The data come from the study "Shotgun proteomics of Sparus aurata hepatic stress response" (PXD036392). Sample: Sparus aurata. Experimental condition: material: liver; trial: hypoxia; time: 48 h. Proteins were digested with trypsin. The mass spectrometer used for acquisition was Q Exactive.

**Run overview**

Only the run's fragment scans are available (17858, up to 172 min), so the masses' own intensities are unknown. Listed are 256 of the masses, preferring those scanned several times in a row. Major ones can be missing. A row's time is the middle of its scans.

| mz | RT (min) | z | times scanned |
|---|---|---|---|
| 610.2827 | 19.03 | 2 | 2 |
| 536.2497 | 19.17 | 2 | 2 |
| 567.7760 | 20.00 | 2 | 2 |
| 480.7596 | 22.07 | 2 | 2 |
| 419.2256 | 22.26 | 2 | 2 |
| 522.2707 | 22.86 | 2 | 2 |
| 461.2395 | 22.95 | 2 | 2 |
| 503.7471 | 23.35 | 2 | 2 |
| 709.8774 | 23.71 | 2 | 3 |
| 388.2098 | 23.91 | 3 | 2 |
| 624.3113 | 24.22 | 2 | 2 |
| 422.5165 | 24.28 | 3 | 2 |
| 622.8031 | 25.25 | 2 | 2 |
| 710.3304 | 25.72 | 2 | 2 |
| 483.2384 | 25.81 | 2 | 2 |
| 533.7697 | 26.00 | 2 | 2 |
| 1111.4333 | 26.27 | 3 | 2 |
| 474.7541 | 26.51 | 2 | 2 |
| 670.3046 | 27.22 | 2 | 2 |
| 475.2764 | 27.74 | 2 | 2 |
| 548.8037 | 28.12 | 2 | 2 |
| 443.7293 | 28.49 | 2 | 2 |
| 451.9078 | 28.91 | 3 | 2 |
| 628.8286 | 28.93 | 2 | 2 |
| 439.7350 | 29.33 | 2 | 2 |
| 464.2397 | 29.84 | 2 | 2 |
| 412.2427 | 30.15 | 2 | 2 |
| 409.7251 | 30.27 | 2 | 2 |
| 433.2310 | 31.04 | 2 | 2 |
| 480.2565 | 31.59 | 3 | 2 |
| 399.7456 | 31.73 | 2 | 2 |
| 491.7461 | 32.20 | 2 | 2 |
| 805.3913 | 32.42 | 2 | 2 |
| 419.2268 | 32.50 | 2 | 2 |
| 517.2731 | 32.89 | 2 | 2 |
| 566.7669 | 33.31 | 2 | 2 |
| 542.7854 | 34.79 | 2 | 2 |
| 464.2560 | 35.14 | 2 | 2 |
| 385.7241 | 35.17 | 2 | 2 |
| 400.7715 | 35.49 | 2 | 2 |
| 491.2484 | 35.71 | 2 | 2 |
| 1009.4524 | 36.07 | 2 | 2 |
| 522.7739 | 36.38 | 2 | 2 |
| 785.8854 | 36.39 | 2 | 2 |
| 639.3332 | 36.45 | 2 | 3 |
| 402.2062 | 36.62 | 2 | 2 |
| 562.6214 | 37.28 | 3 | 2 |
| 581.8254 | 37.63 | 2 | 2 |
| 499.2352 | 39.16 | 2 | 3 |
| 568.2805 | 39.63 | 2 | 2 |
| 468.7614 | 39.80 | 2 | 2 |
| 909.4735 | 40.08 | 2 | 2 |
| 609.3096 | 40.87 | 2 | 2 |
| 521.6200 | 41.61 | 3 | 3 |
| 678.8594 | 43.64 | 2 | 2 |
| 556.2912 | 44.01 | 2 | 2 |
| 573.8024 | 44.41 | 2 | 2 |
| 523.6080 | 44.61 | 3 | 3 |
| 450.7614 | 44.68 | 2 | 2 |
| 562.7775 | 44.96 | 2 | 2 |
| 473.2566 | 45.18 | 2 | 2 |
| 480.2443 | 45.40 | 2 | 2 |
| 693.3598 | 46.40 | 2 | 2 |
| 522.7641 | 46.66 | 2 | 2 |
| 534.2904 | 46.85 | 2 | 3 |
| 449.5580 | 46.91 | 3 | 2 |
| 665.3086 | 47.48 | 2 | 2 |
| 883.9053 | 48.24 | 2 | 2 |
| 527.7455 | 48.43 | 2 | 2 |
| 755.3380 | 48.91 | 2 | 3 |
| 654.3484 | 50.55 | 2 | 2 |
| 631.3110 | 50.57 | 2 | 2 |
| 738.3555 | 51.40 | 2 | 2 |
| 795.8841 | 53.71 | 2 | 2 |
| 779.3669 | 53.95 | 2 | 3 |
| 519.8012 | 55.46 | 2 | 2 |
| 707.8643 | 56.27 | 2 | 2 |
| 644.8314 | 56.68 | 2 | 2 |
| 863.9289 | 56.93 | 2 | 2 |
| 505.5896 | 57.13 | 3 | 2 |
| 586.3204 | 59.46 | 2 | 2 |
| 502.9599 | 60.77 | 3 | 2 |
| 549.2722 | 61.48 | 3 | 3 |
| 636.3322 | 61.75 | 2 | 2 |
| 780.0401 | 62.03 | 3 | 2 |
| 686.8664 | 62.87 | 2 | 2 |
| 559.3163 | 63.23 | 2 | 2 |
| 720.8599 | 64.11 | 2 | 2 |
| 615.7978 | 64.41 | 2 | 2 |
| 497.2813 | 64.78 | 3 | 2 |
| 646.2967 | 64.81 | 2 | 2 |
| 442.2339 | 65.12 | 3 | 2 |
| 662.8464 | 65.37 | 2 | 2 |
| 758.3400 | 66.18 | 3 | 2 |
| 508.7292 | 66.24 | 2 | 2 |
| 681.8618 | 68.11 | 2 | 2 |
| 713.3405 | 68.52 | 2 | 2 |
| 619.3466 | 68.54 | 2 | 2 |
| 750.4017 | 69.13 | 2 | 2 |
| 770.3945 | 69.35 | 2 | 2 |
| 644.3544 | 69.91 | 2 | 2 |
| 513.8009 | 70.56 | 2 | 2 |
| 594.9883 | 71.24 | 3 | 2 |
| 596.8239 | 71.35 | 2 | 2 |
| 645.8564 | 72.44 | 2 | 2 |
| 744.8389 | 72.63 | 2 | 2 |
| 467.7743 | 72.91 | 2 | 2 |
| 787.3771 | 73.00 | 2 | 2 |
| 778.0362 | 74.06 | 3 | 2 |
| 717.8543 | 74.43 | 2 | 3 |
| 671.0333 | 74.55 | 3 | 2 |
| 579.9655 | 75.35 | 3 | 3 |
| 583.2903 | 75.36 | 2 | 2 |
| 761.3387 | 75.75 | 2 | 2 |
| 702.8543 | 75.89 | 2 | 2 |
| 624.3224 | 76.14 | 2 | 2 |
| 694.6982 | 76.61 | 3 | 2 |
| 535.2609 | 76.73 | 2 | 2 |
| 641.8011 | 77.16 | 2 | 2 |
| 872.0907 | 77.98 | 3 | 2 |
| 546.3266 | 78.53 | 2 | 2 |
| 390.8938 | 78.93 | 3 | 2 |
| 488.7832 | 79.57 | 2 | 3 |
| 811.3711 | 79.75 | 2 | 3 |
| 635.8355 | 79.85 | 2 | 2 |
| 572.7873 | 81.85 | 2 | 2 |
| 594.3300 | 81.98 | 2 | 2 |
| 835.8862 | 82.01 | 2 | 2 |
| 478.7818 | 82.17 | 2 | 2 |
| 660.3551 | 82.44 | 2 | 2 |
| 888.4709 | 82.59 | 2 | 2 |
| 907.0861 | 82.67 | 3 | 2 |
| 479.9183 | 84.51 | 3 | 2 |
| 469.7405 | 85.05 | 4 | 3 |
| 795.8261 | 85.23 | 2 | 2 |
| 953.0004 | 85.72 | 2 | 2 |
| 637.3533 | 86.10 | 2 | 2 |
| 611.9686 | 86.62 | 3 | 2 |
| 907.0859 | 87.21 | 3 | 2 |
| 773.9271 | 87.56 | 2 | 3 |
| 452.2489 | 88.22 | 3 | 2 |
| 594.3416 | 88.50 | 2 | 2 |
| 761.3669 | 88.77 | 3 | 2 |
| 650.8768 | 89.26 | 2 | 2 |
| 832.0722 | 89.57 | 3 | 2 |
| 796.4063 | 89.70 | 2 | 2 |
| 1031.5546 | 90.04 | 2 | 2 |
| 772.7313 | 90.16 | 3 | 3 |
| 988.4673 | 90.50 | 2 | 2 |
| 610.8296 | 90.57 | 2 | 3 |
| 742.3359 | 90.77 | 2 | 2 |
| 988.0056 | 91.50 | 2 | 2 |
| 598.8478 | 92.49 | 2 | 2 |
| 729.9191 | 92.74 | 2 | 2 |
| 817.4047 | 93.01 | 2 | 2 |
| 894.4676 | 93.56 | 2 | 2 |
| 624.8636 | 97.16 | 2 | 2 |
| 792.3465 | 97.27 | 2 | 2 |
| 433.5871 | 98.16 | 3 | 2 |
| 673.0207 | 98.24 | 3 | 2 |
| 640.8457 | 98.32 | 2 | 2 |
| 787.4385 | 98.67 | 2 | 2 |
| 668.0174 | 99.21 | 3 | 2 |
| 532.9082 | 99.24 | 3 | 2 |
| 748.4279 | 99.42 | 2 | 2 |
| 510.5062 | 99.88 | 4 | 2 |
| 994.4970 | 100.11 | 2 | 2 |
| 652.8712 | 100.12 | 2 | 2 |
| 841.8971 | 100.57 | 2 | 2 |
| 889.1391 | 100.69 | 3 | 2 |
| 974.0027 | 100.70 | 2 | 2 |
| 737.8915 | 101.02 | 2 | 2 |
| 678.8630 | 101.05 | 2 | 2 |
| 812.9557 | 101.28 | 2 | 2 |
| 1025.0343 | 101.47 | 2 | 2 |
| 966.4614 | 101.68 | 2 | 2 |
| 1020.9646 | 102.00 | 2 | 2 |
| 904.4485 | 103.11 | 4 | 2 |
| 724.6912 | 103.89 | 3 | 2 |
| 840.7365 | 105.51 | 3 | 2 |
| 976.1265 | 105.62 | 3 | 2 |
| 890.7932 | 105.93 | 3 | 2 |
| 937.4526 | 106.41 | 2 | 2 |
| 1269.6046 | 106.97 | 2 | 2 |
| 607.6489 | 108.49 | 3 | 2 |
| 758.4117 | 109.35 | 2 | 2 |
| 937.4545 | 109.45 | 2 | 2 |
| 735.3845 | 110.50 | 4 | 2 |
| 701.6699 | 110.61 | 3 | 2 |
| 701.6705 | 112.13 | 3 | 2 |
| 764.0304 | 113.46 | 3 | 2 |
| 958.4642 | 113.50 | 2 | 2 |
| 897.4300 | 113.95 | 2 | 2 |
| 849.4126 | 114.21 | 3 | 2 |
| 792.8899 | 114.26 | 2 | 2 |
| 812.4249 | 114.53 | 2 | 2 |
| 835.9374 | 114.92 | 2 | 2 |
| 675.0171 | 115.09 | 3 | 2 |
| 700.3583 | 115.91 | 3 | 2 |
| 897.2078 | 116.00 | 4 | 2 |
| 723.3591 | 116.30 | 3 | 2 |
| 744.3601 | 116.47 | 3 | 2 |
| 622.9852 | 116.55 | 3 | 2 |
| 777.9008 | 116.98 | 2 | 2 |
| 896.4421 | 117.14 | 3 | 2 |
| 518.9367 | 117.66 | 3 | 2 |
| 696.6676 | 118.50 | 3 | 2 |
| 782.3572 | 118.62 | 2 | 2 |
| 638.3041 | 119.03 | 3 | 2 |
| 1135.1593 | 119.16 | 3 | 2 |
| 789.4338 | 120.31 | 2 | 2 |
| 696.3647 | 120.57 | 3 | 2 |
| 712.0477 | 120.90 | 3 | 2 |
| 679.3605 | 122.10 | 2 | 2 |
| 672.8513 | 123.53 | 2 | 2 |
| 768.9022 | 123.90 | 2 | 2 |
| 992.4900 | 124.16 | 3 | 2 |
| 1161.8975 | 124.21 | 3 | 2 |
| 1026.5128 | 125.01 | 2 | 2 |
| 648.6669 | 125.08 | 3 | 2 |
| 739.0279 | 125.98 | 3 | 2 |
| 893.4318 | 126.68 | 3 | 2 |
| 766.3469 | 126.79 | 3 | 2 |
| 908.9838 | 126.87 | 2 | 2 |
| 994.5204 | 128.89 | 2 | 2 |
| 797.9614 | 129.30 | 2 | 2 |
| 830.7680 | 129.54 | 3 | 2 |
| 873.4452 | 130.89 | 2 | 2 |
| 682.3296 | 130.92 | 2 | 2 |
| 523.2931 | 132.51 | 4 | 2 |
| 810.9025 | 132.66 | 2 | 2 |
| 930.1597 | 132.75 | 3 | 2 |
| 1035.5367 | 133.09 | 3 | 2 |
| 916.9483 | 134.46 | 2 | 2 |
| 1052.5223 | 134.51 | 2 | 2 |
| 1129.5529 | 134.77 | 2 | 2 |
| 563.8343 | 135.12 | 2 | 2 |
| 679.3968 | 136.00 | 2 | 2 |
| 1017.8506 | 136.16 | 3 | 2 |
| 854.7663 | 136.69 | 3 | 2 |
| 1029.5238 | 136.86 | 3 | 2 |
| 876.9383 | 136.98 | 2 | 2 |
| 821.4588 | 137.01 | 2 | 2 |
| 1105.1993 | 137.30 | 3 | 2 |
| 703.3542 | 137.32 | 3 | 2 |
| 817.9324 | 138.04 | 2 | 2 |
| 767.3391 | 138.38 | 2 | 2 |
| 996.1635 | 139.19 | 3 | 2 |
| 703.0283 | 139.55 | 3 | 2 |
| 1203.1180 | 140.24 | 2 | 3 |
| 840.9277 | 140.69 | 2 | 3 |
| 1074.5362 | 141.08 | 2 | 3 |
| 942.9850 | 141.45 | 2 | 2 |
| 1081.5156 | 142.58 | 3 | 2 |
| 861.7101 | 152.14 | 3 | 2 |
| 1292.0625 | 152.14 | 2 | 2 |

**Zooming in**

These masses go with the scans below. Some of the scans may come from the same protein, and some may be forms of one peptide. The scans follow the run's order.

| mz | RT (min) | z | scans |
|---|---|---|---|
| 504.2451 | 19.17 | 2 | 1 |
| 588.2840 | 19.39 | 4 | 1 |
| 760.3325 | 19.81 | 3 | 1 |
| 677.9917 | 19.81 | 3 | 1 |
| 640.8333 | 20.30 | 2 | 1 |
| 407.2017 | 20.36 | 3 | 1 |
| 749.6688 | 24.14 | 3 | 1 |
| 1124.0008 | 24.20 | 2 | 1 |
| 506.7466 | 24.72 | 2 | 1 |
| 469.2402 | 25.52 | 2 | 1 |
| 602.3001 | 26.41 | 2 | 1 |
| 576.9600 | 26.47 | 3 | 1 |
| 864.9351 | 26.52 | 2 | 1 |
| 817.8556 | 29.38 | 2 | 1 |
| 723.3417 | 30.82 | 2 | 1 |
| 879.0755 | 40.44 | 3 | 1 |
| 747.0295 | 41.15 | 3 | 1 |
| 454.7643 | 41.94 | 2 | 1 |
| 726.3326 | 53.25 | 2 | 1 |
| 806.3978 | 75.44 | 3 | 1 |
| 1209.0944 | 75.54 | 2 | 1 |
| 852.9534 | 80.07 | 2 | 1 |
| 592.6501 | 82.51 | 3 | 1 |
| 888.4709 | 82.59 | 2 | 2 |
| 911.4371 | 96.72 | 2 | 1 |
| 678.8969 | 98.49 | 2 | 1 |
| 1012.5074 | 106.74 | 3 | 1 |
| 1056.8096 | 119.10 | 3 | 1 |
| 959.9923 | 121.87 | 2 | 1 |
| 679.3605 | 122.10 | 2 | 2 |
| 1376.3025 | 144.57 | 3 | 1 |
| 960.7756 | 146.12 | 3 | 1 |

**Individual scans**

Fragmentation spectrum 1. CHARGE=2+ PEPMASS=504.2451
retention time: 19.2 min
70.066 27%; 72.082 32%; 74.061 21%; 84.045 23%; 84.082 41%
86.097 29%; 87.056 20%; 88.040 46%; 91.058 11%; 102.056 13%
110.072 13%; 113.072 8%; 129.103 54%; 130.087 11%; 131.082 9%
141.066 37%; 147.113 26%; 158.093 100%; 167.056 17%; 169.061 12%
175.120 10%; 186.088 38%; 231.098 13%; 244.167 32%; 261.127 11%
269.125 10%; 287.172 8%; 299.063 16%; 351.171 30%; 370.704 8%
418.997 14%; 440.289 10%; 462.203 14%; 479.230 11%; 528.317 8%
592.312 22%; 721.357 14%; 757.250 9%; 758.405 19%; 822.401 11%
Fragment ions: 147.113 is y1 +K; 351.171 is y3 +GM[+15.9949]; 479.230 is y4 +Q; 592.312 is y5 +I; 721.357 is y6 +E; 822.401 is y7 +T; 186.088 is b2 +NA; 129.103 is y1-H2O; 130.087 is y1-NH3; 287.172 is y3-CH4SO; 462.203 is y4-NH3; 528.317 is y5-CH4SO; 758.405 is y7-CH4SO; 169.061 is b2-NH3; 269.125 is b3-H2O; 87.056 is a1; 158.093 is a2; 231.098 is internal TE; 74.061 is imm(T); 84.045 is imm(E-H2O); 84.082 is imm(K-NH3); 86.097 is imm(L/I); 102.056 is imm(E)
Possible sequences:
1. NATEIQGM[+15.9949]K (very high, 99%)

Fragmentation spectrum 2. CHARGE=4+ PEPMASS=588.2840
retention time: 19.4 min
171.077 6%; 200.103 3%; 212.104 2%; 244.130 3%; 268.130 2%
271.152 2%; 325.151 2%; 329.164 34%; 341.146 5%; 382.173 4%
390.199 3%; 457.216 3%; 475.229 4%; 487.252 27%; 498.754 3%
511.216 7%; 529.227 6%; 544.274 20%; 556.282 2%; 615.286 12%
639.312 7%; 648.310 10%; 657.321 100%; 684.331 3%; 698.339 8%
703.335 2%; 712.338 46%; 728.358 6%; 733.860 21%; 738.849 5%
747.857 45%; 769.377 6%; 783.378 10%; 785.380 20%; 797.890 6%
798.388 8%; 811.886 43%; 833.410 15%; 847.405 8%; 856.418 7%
Fragment ions: 390.199 is y4; 487.252 is y5 +P; 244.130 is y5^2; 544.274 is y6 +G; 657.321 is y7 +P[+15.9949]; 329.164 is y7^2; 728.358 is y8 +A; 785.380 is y9 +G; 856.418 is y10 +A; 271.152 is b3 +GGR; 457.216 is b5 +GE; 615.286 is b7 +TG; 712.338 is b8 +P; 783.378 is b9 +A; 498.754 is b11^2 +GR; 648.310 is b14^2 +P[+15.9949]GE; 475.229 is b16^3 +AG; 747.857 is b17^2 +A; 811.886 is b19^2 +AG; 847.405 is b20^2 +A; 639.312 is y7-H2O; 703.335 is b16-H2O^2; 738.849 is b17-H2O^2; 171.077 is internal P[+15.9949]G; 200.103 is internal AGA; 212.104 is internal GPG; 268.130 is internal P[+15.9949]GP; 325.151 is internal P[+15.9949]GPG; 341.146 is internal PGGE; 382.173 is internal P[+15.9949]GPGG; 511.216 is internal P[+15.9949]GPGGE
Possible sequences:
1. GGRGETGPAGRP[+15.9949]GEAGAAGAP[+15.9949]GPGGEK (moderate, 70%)
2. something unlisted (very low, 30%)

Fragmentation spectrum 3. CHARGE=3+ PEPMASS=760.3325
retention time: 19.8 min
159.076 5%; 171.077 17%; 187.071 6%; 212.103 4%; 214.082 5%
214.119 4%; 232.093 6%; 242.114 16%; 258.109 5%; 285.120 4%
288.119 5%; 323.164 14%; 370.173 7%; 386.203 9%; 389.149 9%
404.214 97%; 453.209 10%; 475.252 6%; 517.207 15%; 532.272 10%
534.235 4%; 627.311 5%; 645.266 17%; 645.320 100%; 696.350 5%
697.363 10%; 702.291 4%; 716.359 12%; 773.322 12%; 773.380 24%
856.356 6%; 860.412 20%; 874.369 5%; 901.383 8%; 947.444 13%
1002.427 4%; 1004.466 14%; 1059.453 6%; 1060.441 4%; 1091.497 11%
Fragment ions: 404.214 is y4; 475.252 is y5 +A; 532.272 is y6 +G; 645.320 is y7 +P[+15.9949]; 323.164 is y7^2; 716.359 is y8 +A; 773.380 is y9 +G; 860.412 is y10 +S; 947.444 is y11 +S; 1004.466 is y12 +G; 1091.497 is y13 +S; 242.114 is b3 +GAP[+15.9949]; 370.173 is b5 +GA; 517.207 is b6 +M[+15.9949]; 645.266 is b8 +GA; 773.322 is b9 +Q; 901.383 is b11 +GA; 1002.427 is b12 +T; 1059.453 is b13 +G; 386.203 is y4-H2O; 627.311 is y7-H2O; 453.209 is b6-CH4SO; 214.119 is a3; 159.076 is internal TG; 171.077 is internal P[+15.9949]G; 187.071 is internal GE; 214.082 is internal SGS-H2O; 232.093 is internal SGS; 258.109 is internal P[+15.9949]GS; 288.119 is internal TGE; 389.149 is internal P[+15.9949]GAM[+15.9949]
Possible sequences:
1. GAP[+15.9949]GAM[+15.9949]GAQGATGESGSSGAP[+15.9949]GAP[+15.9949]GSK (moderate, 70%)
2. something unlisted (very low, 30%)

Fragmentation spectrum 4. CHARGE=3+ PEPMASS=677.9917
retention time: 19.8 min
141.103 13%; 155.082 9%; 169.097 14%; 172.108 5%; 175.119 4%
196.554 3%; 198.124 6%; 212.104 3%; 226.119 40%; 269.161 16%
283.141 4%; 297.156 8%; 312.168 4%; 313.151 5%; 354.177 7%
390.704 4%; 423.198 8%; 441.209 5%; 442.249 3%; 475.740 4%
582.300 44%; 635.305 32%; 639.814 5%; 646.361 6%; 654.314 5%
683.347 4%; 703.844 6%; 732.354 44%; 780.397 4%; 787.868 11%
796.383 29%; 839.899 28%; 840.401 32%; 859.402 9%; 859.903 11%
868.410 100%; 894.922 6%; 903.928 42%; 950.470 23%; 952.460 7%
Fragment ions: 175.119 is y1 +R; 683.347 is y7; 780.397 is y8 +P; 390.704 is y8^2; 950.470 is y10 +P[+15.9949]G; 475.740 is y10^2; 582.300 is y12^2 +GR; 639.814 is y13^2 +D; 703.844 is y14^2 +Q; 732.354 is y15^2 +G; 796.383 is y16^2 +Q; 839.899 is y17^2 +S; 868.410 is y18^2 +G; 903.928 is y19^2 +A; 952.460 is y20^2 +P; 635.305 is y20^3; 654.314 is y21^3 +G; 226.119 is b3 +AGP; 297.156 is b4 +A; 354.177 is b5 +G; 441.209 is b6 +S; 312.168 is y3-NH3; 787.868 is y16-NH3^2; 859.402 is y18-H2O^2; 859.903 is y18-NH3^2; 894.922 is y19-H2O^2; 423.198 is b6-H2O; 198.124 is a3; 269.161 is a4; 141.103 is internal PA-CO; 155.082 is internal GP; 169.097 is internal PA; 283.141 is internal GPAG; 313.151 is internal PAGS; 840.401 is y17^2 13C
Possible sequences:
1. AGPAGSQGQDGRP[+15.9949]GPP[+15.9949]GPSGPR (moderate, 65%)
2. something unlisted (very low, 35%)

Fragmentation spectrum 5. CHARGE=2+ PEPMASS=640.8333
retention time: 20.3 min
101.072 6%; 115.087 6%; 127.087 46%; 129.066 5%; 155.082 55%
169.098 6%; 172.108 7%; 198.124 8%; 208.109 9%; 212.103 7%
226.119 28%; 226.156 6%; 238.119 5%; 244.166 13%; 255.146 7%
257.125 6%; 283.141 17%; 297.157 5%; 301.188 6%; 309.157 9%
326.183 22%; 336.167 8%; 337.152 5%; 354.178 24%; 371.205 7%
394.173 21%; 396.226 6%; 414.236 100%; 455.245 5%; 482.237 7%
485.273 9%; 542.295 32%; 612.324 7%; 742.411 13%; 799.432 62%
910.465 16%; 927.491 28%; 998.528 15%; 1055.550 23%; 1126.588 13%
Fragment ions: 244.166 is y2 +PK; 301.188 is y3 +G; 414.236 is y4 +P[+15.9949]; 485.273 is y5 +A; 542.295 is y6 +G; 742.411 is y8 +TV; 799.432 is y9 +G; 927.491 is y10 +Q; 998.528 is y11 +A; 1055.550 is y12 +G; 1126.588 is y13 +A; 612.324 is y14^2 +P; 155.082 is b2 +GP; 226.119 is b3 +A; 283.141 is b4 +G; 354.178 is b5 +A; 482.237 is b6 +Q; 226.156 is y2-H2O; 396.226 is y4-H2O; 910.465 is y10-NH3; 455.245 is y10-H2O^2; 208.109 is b3-H2O; 336.167 is b5-H2O; 127.087 is a2; 198.124 is a3; 255.146 is a4; 326.183 is a5; 129.066 is internal AG; 169.098 is internal PA; 257.125 is internal GAQ; 297.157 is internal PAGA; 101.072 is imm(Q)
Possible sequences:
1. GPAGAQGTVGAP[+15.9949]GPK (high, 90%)

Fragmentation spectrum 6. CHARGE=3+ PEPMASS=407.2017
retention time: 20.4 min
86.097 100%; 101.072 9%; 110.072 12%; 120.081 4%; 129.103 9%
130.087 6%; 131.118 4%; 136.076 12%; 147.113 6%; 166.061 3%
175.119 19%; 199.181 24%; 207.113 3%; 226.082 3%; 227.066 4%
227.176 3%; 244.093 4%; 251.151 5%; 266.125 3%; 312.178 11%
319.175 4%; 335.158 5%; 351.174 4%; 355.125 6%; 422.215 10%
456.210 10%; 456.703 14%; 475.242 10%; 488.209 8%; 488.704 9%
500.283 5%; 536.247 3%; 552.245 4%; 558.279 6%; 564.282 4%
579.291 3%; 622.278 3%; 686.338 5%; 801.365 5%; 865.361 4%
Fragment ions: 175.119 is y1 +R; 312.178 is y2 +H; 475.242 is y3 +Y; 622.278 is y4 +M[+15.9949]; 865.361 is y6 +DQ; 227.176 is b2 +II; 558.279 is y4-CH4SO; 686.338 is y5-CH4SO; 801.365 is y6-CH4SO; 488.209 is y7-H2O^2; 488.704 is y7-NH3^2; 199.181 is a2; 244.093 is internal QD; 86.097 is imm(L/I); 101.072 is imm(Q); 110.072 is imm(H); 136.076 is imm(Y)
Possible sequences:
1. IIQDQM[+15.9949]YHR (very high, 99%)

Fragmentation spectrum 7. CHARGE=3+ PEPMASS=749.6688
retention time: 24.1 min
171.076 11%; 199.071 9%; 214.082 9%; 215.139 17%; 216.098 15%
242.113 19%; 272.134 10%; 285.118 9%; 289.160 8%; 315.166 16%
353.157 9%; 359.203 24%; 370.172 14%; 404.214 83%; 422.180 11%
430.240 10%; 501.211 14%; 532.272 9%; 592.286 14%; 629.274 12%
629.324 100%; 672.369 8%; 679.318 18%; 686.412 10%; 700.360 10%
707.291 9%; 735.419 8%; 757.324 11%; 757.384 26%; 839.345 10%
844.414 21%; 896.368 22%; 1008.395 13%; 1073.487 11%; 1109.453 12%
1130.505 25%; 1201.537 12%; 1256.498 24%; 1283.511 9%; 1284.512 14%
Fragment ions: 404.214 is y4; 532.272 is y6 +GA; 629.324 is y7 +P; 315.166 is y7^2; 700.360 is y8 +A; 757.384 is y9 +G; 844.414 is y10 +S; 242.113 is b3 +GAP[+15.9949]; 370.172 is b5 +GA; 501.211 is b6 +M; 629.274 is b8 +GA; 757.324 is b9 +Q; 171.076 is internal P[+15.9949]G; 216.098 is internal SGA
Possible sequences:
1. GAP[+15.9949]GAMGAQGATGESGSSGAPGAP[+15.9949]GSK (very low, 35%)
2. something unlisted (moderate, 65%)

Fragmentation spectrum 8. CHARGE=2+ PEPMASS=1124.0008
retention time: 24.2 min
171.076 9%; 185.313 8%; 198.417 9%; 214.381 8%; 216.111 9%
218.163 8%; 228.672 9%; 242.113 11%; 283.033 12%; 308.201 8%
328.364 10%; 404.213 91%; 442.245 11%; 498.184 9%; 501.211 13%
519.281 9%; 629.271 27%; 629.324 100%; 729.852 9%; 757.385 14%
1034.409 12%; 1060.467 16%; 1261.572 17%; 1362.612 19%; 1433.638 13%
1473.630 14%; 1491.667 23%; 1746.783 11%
Fragment ions: 404.213 is y4; 629.324 is y7 +PGA; 757.385 is y9 +GA; 1261.572 is y15; 1362.612 is y16 +T; 1433.638 is y17 +A; 1746.783 is y21; 242.113 is b3 +GAP[+15.9949]; 501.211 is b6 +GAM; 629.271 is b8 +GA; 1473.630 is y18-NH3; 171.076 is internal P[+15.9949]G
Possible sequences:
1. GAP[+15.9949]GAMGAQGATGESGSSGAPGAP[+15.9949]GSK (very low, 35%)
2. something unlisted (moderate, 65%)

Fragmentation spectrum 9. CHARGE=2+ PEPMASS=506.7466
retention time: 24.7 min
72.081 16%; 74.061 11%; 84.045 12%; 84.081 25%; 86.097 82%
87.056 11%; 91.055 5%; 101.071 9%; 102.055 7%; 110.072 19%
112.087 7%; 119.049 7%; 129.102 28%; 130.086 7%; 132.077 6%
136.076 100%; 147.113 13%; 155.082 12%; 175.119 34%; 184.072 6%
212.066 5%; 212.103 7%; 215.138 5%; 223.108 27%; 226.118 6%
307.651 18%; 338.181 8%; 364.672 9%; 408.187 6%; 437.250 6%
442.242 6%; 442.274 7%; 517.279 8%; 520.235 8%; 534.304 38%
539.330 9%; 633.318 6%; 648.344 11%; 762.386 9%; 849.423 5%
Fragment ions: 175.119 is y1 +R; 338.181 is y2 +Y; 437.250 is y3 +V; 534.304 is y4 +P; 648.344 is y5 +N; 762.386 is y6 +N; 849.423 is y7 +S; 517.279 is y4-NH3; 223.108 is a2; 212.103 is internal NP; 72.081 is imm(V); 87.056 is imm(N); 112.087 is imm(R-NH3); 136.076 is imm(Y)
Possible sequences:
1. YSNNPVYR (very high, 99%)

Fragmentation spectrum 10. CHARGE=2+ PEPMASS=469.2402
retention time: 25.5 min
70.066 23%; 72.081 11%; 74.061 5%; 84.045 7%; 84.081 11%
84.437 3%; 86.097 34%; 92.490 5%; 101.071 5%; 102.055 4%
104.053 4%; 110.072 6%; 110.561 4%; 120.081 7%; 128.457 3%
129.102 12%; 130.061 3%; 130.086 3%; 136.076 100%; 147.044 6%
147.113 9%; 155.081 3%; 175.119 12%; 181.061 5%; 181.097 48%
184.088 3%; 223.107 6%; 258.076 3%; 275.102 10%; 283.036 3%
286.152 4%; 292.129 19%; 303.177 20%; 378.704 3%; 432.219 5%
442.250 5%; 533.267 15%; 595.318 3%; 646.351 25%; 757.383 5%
Fragment ions: 175.119 is y1 +R; 303.177 is y2 +Q; 432.219 is y3 +E; 533.267 is y4 +T; 646.351 is y5 +L; 292.129 is b2 +YQ; 286.152 is y2-NH3; 757.383 is y6-NH3; 378.704 is y6-H2O^2; 275.102 is b2-NH3; 74.061 is imm(T); 84.045 is imm(E-H2O); 86.097 is imm(L/I); 101.071 is imm(Q); 102.055 is imm(E); 136.076 is imm(Y)
Possible sequences:
1. YQLTEQR (very high, 99%)

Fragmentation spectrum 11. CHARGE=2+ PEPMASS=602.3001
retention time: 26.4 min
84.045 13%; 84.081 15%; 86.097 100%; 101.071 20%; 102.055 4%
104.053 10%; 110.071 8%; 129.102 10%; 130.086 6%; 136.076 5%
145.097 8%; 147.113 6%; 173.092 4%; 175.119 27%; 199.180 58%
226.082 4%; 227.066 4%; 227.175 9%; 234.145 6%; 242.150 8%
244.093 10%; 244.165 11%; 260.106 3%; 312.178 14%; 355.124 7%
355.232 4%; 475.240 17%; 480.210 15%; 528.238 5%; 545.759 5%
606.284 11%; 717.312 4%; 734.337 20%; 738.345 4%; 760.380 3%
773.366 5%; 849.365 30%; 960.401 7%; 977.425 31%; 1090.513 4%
Compared with scan 6, the neutral mass is about 16.00 Da lighter. The peaks in common include that scan's b2, y1, y2 and y3. Shifted by that mass: that scan's y4 to 606.284, y6 to 849.365.
Fragment ions: 175.119 is y1 +R; 312.178 is y2 +H; 475.240 is y3 +Y; 606.284 is y4 +M; 734.337 is y5 +Q; 849.365 is y6 +D; 977.425 is y7 +Q; 1090.513 is y8 +I; 545.759 is y8^2; 227.175 is b2 +II; 355.232 is b3 +Q; 717.312 is y5-NH3; 960.401 is y7-NH3; 480.210 is y7-H2O^2; 199.180 is a2; 242.150 is internal IQ; 244.093 is internal QD; 260.106 is internal QM; 84.045 is imm(Q-NH3); 86.097 is imm(L/I); 101.071 is imm(Q); 104.053 is imm(M); 110.071 is imm(H); 136.076 is imm(Y)
Possible sequences:
1. IIQDQMYHR (very high, 99%)

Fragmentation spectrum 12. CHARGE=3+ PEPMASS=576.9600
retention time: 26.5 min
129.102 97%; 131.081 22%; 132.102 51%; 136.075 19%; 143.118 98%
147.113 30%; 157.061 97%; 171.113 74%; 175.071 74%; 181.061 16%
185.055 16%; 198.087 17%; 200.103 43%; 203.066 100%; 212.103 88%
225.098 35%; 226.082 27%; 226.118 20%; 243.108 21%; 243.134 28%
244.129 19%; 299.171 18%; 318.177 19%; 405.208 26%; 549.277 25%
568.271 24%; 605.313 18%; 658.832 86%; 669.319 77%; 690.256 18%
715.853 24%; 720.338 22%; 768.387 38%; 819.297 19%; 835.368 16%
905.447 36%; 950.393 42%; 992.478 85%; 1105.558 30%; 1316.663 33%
Fragment ions: 147.113 is y1 +K; 131.081 is y2^2 +N; 318.177 is y3 +G; 405.208 is y4 +S; 568.271 is y5 +Y; 669.319 is y6 +T; 768.387 is y7 +V; 905.447 is y8 +H; 992.478 is y9 +S; 1105.558 is y10 +I; 1316.663 is y12 +PN; 658.832 is y12^2; 715.853 is y13^2 +N; 171.113 is b2 +VA; 299.171 is b3 +Q; 129.102 is y1-H2O; 244.129 is y2-NH3; 143.118 is a2; 200.103 is internal AQ; 212.103 is internal NP; 225.098 is internal SH; 243.108 is internal QN; 549.277 is internal PNISH; 136.075 is imm(Y)
Possible sequences:
1. VAQNPNISHVTYSGNK (very high, 99%)

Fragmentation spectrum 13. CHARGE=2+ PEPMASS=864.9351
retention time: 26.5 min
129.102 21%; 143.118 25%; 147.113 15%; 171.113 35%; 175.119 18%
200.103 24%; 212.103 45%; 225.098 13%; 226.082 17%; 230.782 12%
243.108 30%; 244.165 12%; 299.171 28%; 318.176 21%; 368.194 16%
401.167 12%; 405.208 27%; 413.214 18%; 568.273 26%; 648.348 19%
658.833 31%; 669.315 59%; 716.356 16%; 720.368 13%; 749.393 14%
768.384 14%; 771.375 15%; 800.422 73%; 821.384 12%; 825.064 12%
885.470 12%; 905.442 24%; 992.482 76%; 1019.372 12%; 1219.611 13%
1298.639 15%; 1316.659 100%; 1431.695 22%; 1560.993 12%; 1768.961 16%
The same neutral mass as scan 12, in a different charge state and at about the same time. Shared peaks include scan 12's y4, y5, y6, y7, y8, y9, y12 and y12^2.
Fragment ions: 147.113 is y1 +K; 318.176 is y3 +GN; 405.208 is y4 +S; 568.273 is y5 +Y; 669.315 is y6 +T; 768.384 is y7 +V; 905.442 is y8 +H; 992.482 is y9 +S; 1219.611 is y11 +NI; 1316.659 is y12 +P; 658.833 is y12^2; 171.113 is b2 +VA; 299.171 is b3 +Q; 413.214 is b4 +N; 129.102 is y1-H2O; 1298.639 is y12-H2O; 771.375 is y14-NH3^2; 720.368 is b7-NH3; 143.118 is a2; 200.103 is internal AQ; 212.103 is internal NP; 225.098 is internal SH; 243.108 is internal QN; 648.348 is internal PNISHV
Possible sequences:
1. VAQNPNISHVTYSGNK (very high, 99%)

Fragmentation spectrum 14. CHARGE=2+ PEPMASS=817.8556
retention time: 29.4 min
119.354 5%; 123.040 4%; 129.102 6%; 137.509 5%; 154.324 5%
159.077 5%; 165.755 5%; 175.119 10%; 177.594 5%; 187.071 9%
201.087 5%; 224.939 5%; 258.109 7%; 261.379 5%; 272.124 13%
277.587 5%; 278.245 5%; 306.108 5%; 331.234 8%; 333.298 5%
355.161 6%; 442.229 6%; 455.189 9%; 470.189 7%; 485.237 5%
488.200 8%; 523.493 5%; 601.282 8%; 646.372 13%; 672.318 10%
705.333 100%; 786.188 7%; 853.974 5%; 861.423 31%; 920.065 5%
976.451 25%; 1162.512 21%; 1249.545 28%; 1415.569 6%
Fragment ions: 175.119 is y1 +R; 705.333 is y7; 861.423 is y9 +GV; 976.451 is y10 +N[+0.9840]; 1162.512 is y12 +GE; 1249.545 is y13 +S; 187.071 is b2 +GE; 258.109 is b3 +A; 455.189 is b6-H2O; 159.077 is a2; 201.087 is internal EA; 272.124 is internal N[+0.9840]GV
Possible sequences:
1. GEAGASGEN[+0.9840]GVP[+15.9949]GTMGAR (moderate, 75%)
2. GEAGASGEN[+0.9840]GVPGTM[+15.9949]GAR (very low, 15%)

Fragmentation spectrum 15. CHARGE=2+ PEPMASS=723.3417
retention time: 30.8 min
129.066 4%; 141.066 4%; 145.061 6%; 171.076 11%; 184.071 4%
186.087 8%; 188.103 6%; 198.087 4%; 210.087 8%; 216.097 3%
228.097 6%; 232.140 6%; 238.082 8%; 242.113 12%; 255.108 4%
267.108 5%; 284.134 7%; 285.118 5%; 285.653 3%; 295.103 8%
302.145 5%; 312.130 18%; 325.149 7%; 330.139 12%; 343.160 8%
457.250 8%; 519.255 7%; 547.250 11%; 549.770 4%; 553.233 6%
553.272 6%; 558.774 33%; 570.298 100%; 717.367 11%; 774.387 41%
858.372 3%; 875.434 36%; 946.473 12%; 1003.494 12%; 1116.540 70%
Fragment ions: 232.140 is y2 +GR; 457.250 is y5 +GPA; 570.298 is y6 +P[+15.9949]; 717.367 is y7 +F; 774.387 is y8 +G; 875.434 is y9 +T; 946.473 is y10 +A; 1003.494 is y11 +G; 1116.540 is y12 +P[+15.9949]; 558.774 is y12^2; 186.087 is b3 +GGA; 330.139 is b5 +GS; 553.272 is y6-NH3; 549.770 is y12-H2O^2; 312.130 is b5-H2O; 553.233 is b8-H2O; 858.372 is b11-H2O; 302.145 is a5; 129.066 is internal GA; 145.061 is internal GS; 171.076 is internal P[+15.9949]G; 198.087 is internal AGS-H2O; 216.097 is internal AGS; 242.113 is internal P[+15.9949]GA; 343.160 is internal P[+15.9949]GAT; 547.250 is internal P[+15.9949]GATGF
Possible sequences:
1. GGAGSP[+15.9949]GATGFP[+15.9949]GPAGR (high, 90%)

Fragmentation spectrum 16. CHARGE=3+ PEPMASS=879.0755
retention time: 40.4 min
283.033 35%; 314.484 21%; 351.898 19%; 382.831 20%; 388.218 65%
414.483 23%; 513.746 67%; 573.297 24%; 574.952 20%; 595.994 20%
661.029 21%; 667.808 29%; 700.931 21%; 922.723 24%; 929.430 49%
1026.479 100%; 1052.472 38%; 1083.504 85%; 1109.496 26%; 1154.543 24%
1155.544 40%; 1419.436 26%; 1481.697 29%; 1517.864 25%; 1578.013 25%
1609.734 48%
Fragment ions: 388.218 is y4; 573.297 is y6 +GQ; 929.430 is y10; 1026.479 is y11 +P; 513.746 is y11^2; 1083.504 is y12 +G; 1154.543 is y13 +A; 1052.472 is b12; 1109.496 is b13 +G; 667.808 is b16^2 +PAG; 1609.734 is b19 +FAG
Possible sequences:
1. GAP[+15.9949]GDRGEAGPAGPAGFAGPP[+15.9949]GADGQP[+15.9949]GAK (very low, 30%)
2. something unlisted (moderate, 70%)

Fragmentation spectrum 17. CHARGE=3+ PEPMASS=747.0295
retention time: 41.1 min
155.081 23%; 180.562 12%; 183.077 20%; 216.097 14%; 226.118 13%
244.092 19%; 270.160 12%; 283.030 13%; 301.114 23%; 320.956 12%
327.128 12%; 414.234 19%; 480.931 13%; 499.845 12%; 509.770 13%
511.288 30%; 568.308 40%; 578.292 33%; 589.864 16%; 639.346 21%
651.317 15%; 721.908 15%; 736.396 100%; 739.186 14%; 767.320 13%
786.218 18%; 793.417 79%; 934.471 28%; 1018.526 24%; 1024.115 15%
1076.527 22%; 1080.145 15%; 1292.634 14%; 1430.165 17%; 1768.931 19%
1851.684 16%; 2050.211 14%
Fragment ions: 414.234 is y4; 511.288 is y5 +P; 568.308 is y6 +G; 639.346 is y7 +A; 736.396 is y8 +P; 793.417 is y9 +G; 1018.526 is y11 +PQ; 509.770 is y11^2; 934.471 is y22^2; 244.092 is b3 +GDA; 301.114 is b4 +G; 216.097 is a3; 155.081 is internal GP; 226.118 is internal PQ
Possible sequences:
1. GDAGAP[+15.9949]GPGGPVGASGPQGPAGPP[+15.9949]GPK (very low, 15%)
2. GDAGAPGP[+15.9949]GGPVGASGPQGPAGPP[+15.9949]GPK (very low, 15%)
3. something unlisted (moderate, 70%)

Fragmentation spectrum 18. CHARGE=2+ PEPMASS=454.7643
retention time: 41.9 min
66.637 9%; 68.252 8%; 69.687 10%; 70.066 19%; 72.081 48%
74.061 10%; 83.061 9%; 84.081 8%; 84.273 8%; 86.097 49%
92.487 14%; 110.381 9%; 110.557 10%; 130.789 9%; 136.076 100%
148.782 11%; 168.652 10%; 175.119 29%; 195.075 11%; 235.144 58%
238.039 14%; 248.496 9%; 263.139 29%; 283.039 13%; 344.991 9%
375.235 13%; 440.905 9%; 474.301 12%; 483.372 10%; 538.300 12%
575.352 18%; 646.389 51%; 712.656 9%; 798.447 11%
Fragment ions: 175.119 is y1 +R; 375.235 is y3 +LS; 474.301 is y4 +V; 575.352 is y5 +T; 646.389 is y6 +A; 263.139 is b2 +VY; 235.144 is a2; 72.081 is imm(V); 74.061 is imm(T); 86.097 is imm(L/I); 136.076 is imm(Y)
Possible sequences:
1. VYATVLSR (very high, 99%)

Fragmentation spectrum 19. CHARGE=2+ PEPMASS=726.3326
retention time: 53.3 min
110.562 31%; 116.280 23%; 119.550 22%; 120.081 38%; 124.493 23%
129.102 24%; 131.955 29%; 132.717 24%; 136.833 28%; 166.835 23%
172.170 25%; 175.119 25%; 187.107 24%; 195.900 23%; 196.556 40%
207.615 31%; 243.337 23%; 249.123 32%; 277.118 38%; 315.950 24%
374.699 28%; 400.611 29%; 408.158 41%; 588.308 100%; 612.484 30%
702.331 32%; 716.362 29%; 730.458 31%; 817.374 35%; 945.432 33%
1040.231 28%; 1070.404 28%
Fragment ions: 175.119 is y1 +R; 588.308 is y6; 817.374 is y9 +GGD; 945.432 is y10 +Q; 277.118 is b2 +EF; 408.158 is b3 +M; 249.123 is a2; 120.081 is imm(F)
Possible sequences:
1. EFMVQGGDPTGTGR (high, 90%)

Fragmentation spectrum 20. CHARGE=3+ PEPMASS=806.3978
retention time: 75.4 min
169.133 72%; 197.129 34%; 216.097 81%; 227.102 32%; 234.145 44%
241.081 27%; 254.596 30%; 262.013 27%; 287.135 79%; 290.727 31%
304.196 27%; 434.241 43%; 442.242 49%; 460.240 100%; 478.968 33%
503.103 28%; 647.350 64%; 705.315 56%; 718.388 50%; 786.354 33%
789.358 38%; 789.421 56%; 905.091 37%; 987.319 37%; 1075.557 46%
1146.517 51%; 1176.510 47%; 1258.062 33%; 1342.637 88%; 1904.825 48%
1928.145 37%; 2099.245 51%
Fragment ions: 234.145 is y2 +SK; 460.240 is y4 +PE; 789.358 is y7 +EEA; 1146.517 is y10 +VEE; 1342.637 is y12 +PV; 216.097 is b3 +SGA; 287.135 is b4 +A; 1075.557 is b14; 434.241 is internal PPPAA
Possible sequences:
1. SGAAPPPAAAAAAAPVVEEEEAPESK (high, 90%)

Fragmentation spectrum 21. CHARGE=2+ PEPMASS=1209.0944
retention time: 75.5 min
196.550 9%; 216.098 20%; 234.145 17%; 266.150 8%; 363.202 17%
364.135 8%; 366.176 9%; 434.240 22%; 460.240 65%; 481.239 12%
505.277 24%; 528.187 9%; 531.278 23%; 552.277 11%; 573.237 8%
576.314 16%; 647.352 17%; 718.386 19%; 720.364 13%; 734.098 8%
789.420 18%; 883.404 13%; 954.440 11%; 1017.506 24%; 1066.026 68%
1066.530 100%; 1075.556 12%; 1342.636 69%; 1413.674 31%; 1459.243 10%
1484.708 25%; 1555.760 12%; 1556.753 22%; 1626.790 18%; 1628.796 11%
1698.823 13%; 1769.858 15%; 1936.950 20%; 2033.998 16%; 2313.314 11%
The same neutral mass as scan 20, in a different charge state and at about the same time. Recurring here: that scan's b3, b14, y2, y4 and y12.
Fragment ions: 234.145 is y2 +SK; 460.240 is y4 +PE; 531.278 is y5 +A; 1342.636 is y12; 1413.674 is y13 +A; 1484.708 is y14 +A; 1555.760 is y15 +A; 1626.790 is y16 +A; 1936.950 is y20; 2033.998 is y21 +P; 1017.506 is y21^2; 1066.026 is y22^2 +P; 216.098 is b3 +SGA; 481.239 is b6 +APP; 720.364 is b9 +PAA; 1075.556 is b14; 366.176 is b5-H2O; 266.150 is internal APP; 363.202 is internal APPP; 434.240 is internal PPPAA; 505.277 is internal PPPAAA; 1066.530 is y22^2 13C; 1556.753 is y15 13C
Possible sequences:
1. SGAAPPPAAAAAAAPVVEEEEAPESK (very high, 99%)

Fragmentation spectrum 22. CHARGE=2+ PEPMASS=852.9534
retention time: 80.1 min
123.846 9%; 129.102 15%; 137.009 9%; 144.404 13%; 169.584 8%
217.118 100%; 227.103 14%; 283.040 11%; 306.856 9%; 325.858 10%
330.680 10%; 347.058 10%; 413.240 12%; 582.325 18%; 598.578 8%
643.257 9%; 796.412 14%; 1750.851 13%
Fragment ions: 217.118 is y2 +PT; 413.240 is y4 +PV; 796.412 is y8; 582.325 is b6; 227.103 is internal PE
Possible sequences:
1. GAKPEVPVMPQGTPVPT (high, 90%)

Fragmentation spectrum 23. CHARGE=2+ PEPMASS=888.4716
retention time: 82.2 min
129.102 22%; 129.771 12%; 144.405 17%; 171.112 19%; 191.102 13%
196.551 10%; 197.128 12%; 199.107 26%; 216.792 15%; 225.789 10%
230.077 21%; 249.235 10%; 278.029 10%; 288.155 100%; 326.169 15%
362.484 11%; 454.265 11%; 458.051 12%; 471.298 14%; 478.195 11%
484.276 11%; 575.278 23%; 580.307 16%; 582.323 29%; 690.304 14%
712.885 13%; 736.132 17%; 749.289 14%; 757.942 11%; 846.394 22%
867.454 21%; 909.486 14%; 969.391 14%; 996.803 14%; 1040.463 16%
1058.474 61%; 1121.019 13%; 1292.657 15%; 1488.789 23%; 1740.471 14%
Relative to scan 22, the neutral mass is about 71.04 Da heavier. Recurring here: scan 22's b6. Shifted by that mass: scan 22's y2 to 288.155 (y3 here), y4 to 484.276 (y5 here), y8 to 867.454 (y9 here).
Fragment ions: 191.102 is y2 +TA; 288.155 is y3 +P; 484.276 is y5 +PV; 867.454 is y9; 582.323 is b6; 909.486 is b9 +PVM; 1292.657 is b13; 1488.789 is b15 +PV; 326.169 is internal PEV; 454.265 is internal KPEV; 580.307 is internal PQGTPV
Possible sequences:
1. GAKPEVPVMPQGTPVPTA (high, 90%)

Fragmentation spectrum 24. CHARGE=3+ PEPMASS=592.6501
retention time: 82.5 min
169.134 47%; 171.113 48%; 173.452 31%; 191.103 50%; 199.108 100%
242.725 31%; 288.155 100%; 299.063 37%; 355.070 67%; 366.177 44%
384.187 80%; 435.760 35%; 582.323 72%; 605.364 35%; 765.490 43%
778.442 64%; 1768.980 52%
Same neutral mass as scan 23, in a different charge state and at about the same time. The peaks in common include that scan's b6, y2 and y3.
Fragment ions: 191.103 is y2 +TA; 288.155 is y3 +P; 582.323 is b6; 778.442 is b8 +PV; 384.187 is internal PQGT
Possible sequences:
1. GAKPEVPVMPQGTPVPTA (low, 60%)
2. something unlisted (low, 40%)

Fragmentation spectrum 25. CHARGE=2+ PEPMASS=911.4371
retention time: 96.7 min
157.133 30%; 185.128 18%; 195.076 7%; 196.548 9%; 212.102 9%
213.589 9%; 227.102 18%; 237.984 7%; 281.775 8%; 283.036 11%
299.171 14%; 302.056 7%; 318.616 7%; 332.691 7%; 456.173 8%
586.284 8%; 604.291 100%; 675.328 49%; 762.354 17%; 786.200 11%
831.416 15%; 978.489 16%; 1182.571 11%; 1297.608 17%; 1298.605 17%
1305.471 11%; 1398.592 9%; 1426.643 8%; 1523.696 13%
Fragment ions: -
Possible sequences: none found

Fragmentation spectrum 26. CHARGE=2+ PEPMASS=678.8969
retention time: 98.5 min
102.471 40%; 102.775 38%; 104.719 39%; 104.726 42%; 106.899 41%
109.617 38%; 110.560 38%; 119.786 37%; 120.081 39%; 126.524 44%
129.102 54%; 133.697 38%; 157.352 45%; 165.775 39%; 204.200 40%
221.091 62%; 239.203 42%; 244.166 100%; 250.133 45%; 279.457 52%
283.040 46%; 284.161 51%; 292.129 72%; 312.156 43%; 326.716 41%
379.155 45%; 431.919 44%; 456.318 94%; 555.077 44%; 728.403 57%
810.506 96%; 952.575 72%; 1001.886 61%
Fragment ions: 456.318 is y4; 810.506 is y8; 952.575 is y10 +AA; 221.091 is b2 +GY; 292.129 is b3 +A; 129.102 is y1-H2O
Possible sequences:
1. GYAIAAPLGSPLVK (high, 90%)

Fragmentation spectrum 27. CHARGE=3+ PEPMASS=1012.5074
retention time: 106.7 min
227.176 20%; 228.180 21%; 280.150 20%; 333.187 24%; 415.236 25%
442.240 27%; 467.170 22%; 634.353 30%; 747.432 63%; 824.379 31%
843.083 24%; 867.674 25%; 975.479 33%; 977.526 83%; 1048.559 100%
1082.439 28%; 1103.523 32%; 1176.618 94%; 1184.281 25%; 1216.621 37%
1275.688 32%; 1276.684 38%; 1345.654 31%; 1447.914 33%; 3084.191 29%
Fragment ions: 333.187 is y3 +GTR; 634.353 is y6 +TSL; 747.432 is y7 +L; 977.526 is y9 +TE; 1048.559 is y10 +A; 1176.618 is y11 +Q; 1275.688 is y12 +V; 975.479 is b9; 1103.523 is b10 +Q; 1216.621 is b11 +L; 1345.654 is b12 +E; 1276.684 is y12 13C
Possible sequences:
1. LSSSESRIDQLETENAVQATELTSLGTR (high, 90%)

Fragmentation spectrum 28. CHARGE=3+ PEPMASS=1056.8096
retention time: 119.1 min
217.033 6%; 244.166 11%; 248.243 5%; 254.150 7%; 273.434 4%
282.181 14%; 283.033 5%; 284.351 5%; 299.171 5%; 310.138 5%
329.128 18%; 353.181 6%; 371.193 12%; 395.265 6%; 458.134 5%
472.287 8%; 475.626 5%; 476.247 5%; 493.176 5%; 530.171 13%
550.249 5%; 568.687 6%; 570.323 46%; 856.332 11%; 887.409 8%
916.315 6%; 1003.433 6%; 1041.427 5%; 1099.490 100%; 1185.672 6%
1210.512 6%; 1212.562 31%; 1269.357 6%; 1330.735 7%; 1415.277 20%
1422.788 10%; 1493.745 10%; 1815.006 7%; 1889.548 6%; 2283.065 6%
Fragment ions: 244.166 is y2 +PK; 570.323 is y6; 887.409 is y9 +DSD; 1099.490 is y11 +PD; 550.249 is y11^2; 1212.562 is y12 +I; 1493.745 is y15 +PAI; 371.193 is b4; 353.181 is b4-H2O; 282.181 is internal PAI; 329.128 is internal AC[+57.0215]P; 395.265 is internal PAII; 530.171 is internal PDDSD
Possible sequences:
1. SSPVSMDYSNFGTAAC[+57.0215]PAIIPDDSDPASAPK (low, 60%)
2. something unlisted (low, 40%)

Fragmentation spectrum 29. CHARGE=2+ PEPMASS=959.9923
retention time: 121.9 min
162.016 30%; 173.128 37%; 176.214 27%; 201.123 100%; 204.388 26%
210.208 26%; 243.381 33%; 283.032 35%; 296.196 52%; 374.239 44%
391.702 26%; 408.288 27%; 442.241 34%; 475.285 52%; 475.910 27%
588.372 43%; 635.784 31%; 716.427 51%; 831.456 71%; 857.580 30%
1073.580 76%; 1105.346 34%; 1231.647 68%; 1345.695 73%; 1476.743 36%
Fragment ions: 374.239 is y3 +NLK; 475.285 is y4 +T; 588.372 is y5 +L; 716.427 is y6 +Q; 831.456 is y7 +D; 1073.580 is y9 +LE; 1231.647 is y11 +GT; 1345.695 is y12 +N; 1476.743 is y13 +M; 201.123 is b2 +IS; 296.196 is b3-H2O; 173.128 is a2
Possible sequences:
1. ISIEMNGTLEDQLTNLK (very high, 99%)

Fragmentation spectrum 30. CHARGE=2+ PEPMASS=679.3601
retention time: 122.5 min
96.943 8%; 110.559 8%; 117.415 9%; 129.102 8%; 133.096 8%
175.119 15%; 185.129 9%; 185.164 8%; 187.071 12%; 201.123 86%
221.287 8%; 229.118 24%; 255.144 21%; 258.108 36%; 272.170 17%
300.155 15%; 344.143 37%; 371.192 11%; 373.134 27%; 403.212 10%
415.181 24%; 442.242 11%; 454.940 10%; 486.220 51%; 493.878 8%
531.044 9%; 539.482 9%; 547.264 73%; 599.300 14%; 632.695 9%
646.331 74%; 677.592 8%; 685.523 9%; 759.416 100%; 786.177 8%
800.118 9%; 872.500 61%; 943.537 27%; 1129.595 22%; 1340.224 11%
Fragment ions: 175.119 is y1 +R; 272.170 is y2 +P; 403.212 is y3 +M; 547.264 is y5 +GS; 646.331 is y6 +V; 759.416 is y7 +L; 872.500 is y8 +I; 943.537 is y9 +A; 1129.595 is y11 +DA; 229.118 is b2 +DI; 344.143 is b3 +D; 415.181 is b4 +A; 486.220 is b5 +A; 599.300 is b6 +I; 255.144 is y2-NH3; 201.123 is a2; 185.129 is internal AI; 187.071 is internal DA; 258.108 is internal DAA; 300.155 is internal IDA; 371.192 is internal IDAA
Possible sequences:
1. DIDAAILVGSMPR (moderate, 80%)
2. DLDAAILVGSMPR (very low, 15%)

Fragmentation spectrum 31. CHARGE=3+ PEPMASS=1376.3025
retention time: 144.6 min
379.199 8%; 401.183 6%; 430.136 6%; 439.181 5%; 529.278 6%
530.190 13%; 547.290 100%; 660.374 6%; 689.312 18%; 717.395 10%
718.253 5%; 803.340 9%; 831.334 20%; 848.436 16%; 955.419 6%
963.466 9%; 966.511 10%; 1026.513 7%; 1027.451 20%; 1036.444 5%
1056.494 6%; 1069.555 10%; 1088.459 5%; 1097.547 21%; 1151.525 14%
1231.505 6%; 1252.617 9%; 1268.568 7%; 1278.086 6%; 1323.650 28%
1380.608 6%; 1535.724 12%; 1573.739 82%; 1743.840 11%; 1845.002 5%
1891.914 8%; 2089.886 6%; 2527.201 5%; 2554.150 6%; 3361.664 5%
Fragment ions: 379.199 is y3 +MTK; 547.290 is y5 +PA; 660.374 is y6 +I; 717.395 is y7 +G; 848.436 is y8 +M; 963.466 is y9 +D; 1151.525 is y11 +GM; 689.312 is y13^2 +PE; 1573.739 is y15 +PV; 1743.840 is y17 +GL; 966.511 is b9; 1097.547 is b10 +M; 1323.650 is b12 +PE; 1535.724 is b14 +PD; 2554.150 is b23; 529.278 is y5-H2O; 955.419 is b18-NH3^2; 1036.444 is b19-H2O^2; 1268.568 is b23-H2O^2; 1069.555 is a10; 401.183 is internal PAMT; 430.136 is internal PDGC[+57.0215]; 439.181 is internal PEPD; 530.190 is internal PEGMD
Possible sequences:
1. APVPRPGYQMPEPDGC[+57.0215]SSYFFGLPVPEGMDMGIPAMTK (high, 90%)

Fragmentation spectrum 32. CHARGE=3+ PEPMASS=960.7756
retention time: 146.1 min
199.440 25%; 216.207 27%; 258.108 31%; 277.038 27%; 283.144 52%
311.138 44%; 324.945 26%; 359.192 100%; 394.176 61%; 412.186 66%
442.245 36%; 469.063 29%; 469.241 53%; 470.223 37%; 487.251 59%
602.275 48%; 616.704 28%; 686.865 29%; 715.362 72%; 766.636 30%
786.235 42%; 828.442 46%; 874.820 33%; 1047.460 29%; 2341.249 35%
Fragment ions: 359.192 is y3 +PDK; 487.251 is y4 +Q; 602.275 is y5 +D; 715.362 is y6 +L; 828.442 is y7 +L; 311.138 is b2 +YF; 412.186 is b3 +T; 469.241 is y4-H2O; 470.223 is y4-NH3; 394.176 is b3-H2O; 283.144 is a2; 258.108 is internal EQ
Possible sequences:
1. YFTFPYQDMTLEQEMQLLDQPDK (high, 90%)

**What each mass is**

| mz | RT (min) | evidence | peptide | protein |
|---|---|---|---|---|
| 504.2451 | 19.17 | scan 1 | NATEIQGM[+15.9949]K | XPNPEP1 |
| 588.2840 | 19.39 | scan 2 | GGRGETGPAGRP[+15.9949]GEAGAAGAP[+15.9949]GPGGEK (uncertain) | COL1A1, if the peptide is right |
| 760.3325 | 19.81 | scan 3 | GAP[+15.9949]GAM[+15.9949]GAQGATGESGSSGAP[+15.9949]GAP[+15.9949]GSK (uncertain) | COL1A1, if the peptide is right |
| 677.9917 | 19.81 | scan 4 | AGPAGSQGQDGRP[+15.9949]GPP[+15.9949]GPSGPR (uncertain) | COL1A1, if the peptide is right |
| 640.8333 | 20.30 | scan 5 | GPAGAQGTVGAP[+15.9949]GPK | COL1A1 |
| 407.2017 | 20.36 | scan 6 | IIQDQM[+15.9949]YHR | AGL |
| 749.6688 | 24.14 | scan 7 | GAP[+15.9949]GAMGAQGATGESGSSGAPGAP[+15.9949]GSK (only a guess) | COL1A1, if the peptide is right |
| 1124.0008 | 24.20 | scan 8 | GAP[+15.9949]GAMGAQGATGESGSSGAPGAP[+15.9949]GSK (only a guess) | COL1A1, if the peptide is right |
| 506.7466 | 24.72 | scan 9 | YSNNPVYR | si:ch211-251b21.1 |
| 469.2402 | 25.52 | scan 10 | YQLTEQR | RPL6 |
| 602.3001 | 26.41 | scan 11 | IIQDQMYHR | AGL |
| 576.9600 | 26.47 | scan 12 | VAQNPNISHVTYSGNK | aldh16a1 |
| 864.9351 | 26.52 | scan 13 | VAQNPNISHVTYSGNK | aldh16a1 |
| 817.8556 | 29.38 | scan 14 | GEAGASGEN[+0.9840]GVP[+15.9949]GTMGAR (site uncertain) | COL1A1 |
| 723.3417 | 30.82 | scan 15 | GGAGSP[+15.9949]GATGFP[+15.9949]GPAGR | COL1A1 |
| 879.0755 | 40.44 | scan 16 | GAP[+15.9949]GDRGEAGPAGPAGFAGPP[+15.9949]GADGQP[+15.9949]GAK (only a guess) | COL1A1, if the peptide is right |
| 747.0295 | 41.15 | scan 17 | GDAGAP[+15.9949]GPGGPVGASGPQGPAGPP[+15.9949]GPK (only a guess) | COL1A1, if the peptide is right |
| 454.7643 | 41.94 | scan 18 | VYATVLSR | AASS |
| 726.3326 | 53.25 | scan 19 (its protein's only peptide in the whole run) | EFMVQGGDPTGTGR | PPIL1 (rests on one peptide) |
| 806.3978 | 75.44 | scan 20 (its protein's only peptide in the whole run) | SGAAPPPAAAAAAAPVVEEEEAPESK | CDV3 (rests on one peptide) |
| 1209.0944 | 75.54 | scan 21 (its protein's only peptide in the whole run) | SGAAPPPAAAAAAAPVVEEEEAPESK | CDV3 (rests on one peptide) |
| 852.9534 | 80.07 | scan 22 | GAKPEVPVMPQGTPVPT | rps3 |
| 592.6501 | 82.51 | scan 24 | GAKPEVPVMPQGTPVPTA (uncertain) | rps3, if the peptide is right |
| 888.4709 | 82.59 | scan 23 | GAKPEVPVMPQGTPVPTA | rps3 |
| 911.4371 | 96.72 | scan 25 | unknown | - |
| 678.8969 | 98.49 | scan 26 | GYAIAAPLGSPLVK | si:ch211-251b21.1 |
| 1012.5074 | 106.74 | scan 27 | LSSSESRIDQLETENAVQATELTSLGTR | C1q domain-containing protein (A0A671X089) |
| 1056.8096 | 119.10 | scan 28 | SSPVSMDYSNFGTAAC[+57.0215]PAIIPDDSDPASAPK (uncertain) | aldh16a1, if the peptide is right |
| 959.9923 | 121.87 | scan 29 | ISIEMNGTLEDQLTNLK | ACTN4 |
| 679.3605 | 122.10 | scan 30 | DIDAAILVGSMPR (I or L uncertain) | MDH1 |
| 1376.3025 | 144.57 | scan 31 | APVPRPGYQMPEPDGC[+57.0215]SSYFFGLPVPEGMDMGIPAMTK | a variant or close relative of PLA2G12B |
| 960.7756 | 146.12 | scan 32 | YFTFPYQDMTLEQEMQLLDQPDK | AGL |

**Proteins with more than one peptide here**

- Scans 5, 14 and 15: 3 peptides of Collagen, type I, alpha 1b (COL1A1, A0A671YFV1). These scans cover residues 271-288, 400-414 and 850-866 of its 1408 residues. Scans 2, 3, 4, 7, 8, 16 and 17 may belong here too.
- Scans 6, 11 and 32: 2 peptides of Glycogen debranching enzyme (AGL, A0A671UB96). These scans cover residues 336-344 and 430-452 of its 1536 residues.
- Scans 9 and 26: 2 peptides of Glutamate receptor (si:ch211-251b21.1, A0A671XX64). These scans cover residues 273-280 and 338-351 of its 461 residues.
- Scans 22 and 23: 2 peptides of DNA-(apurinic or apyrimidinic site) lyase (rps3, A0A671UC86). These scans cover residues 228-245 of its 245 residues. Scan 24 may belong here too.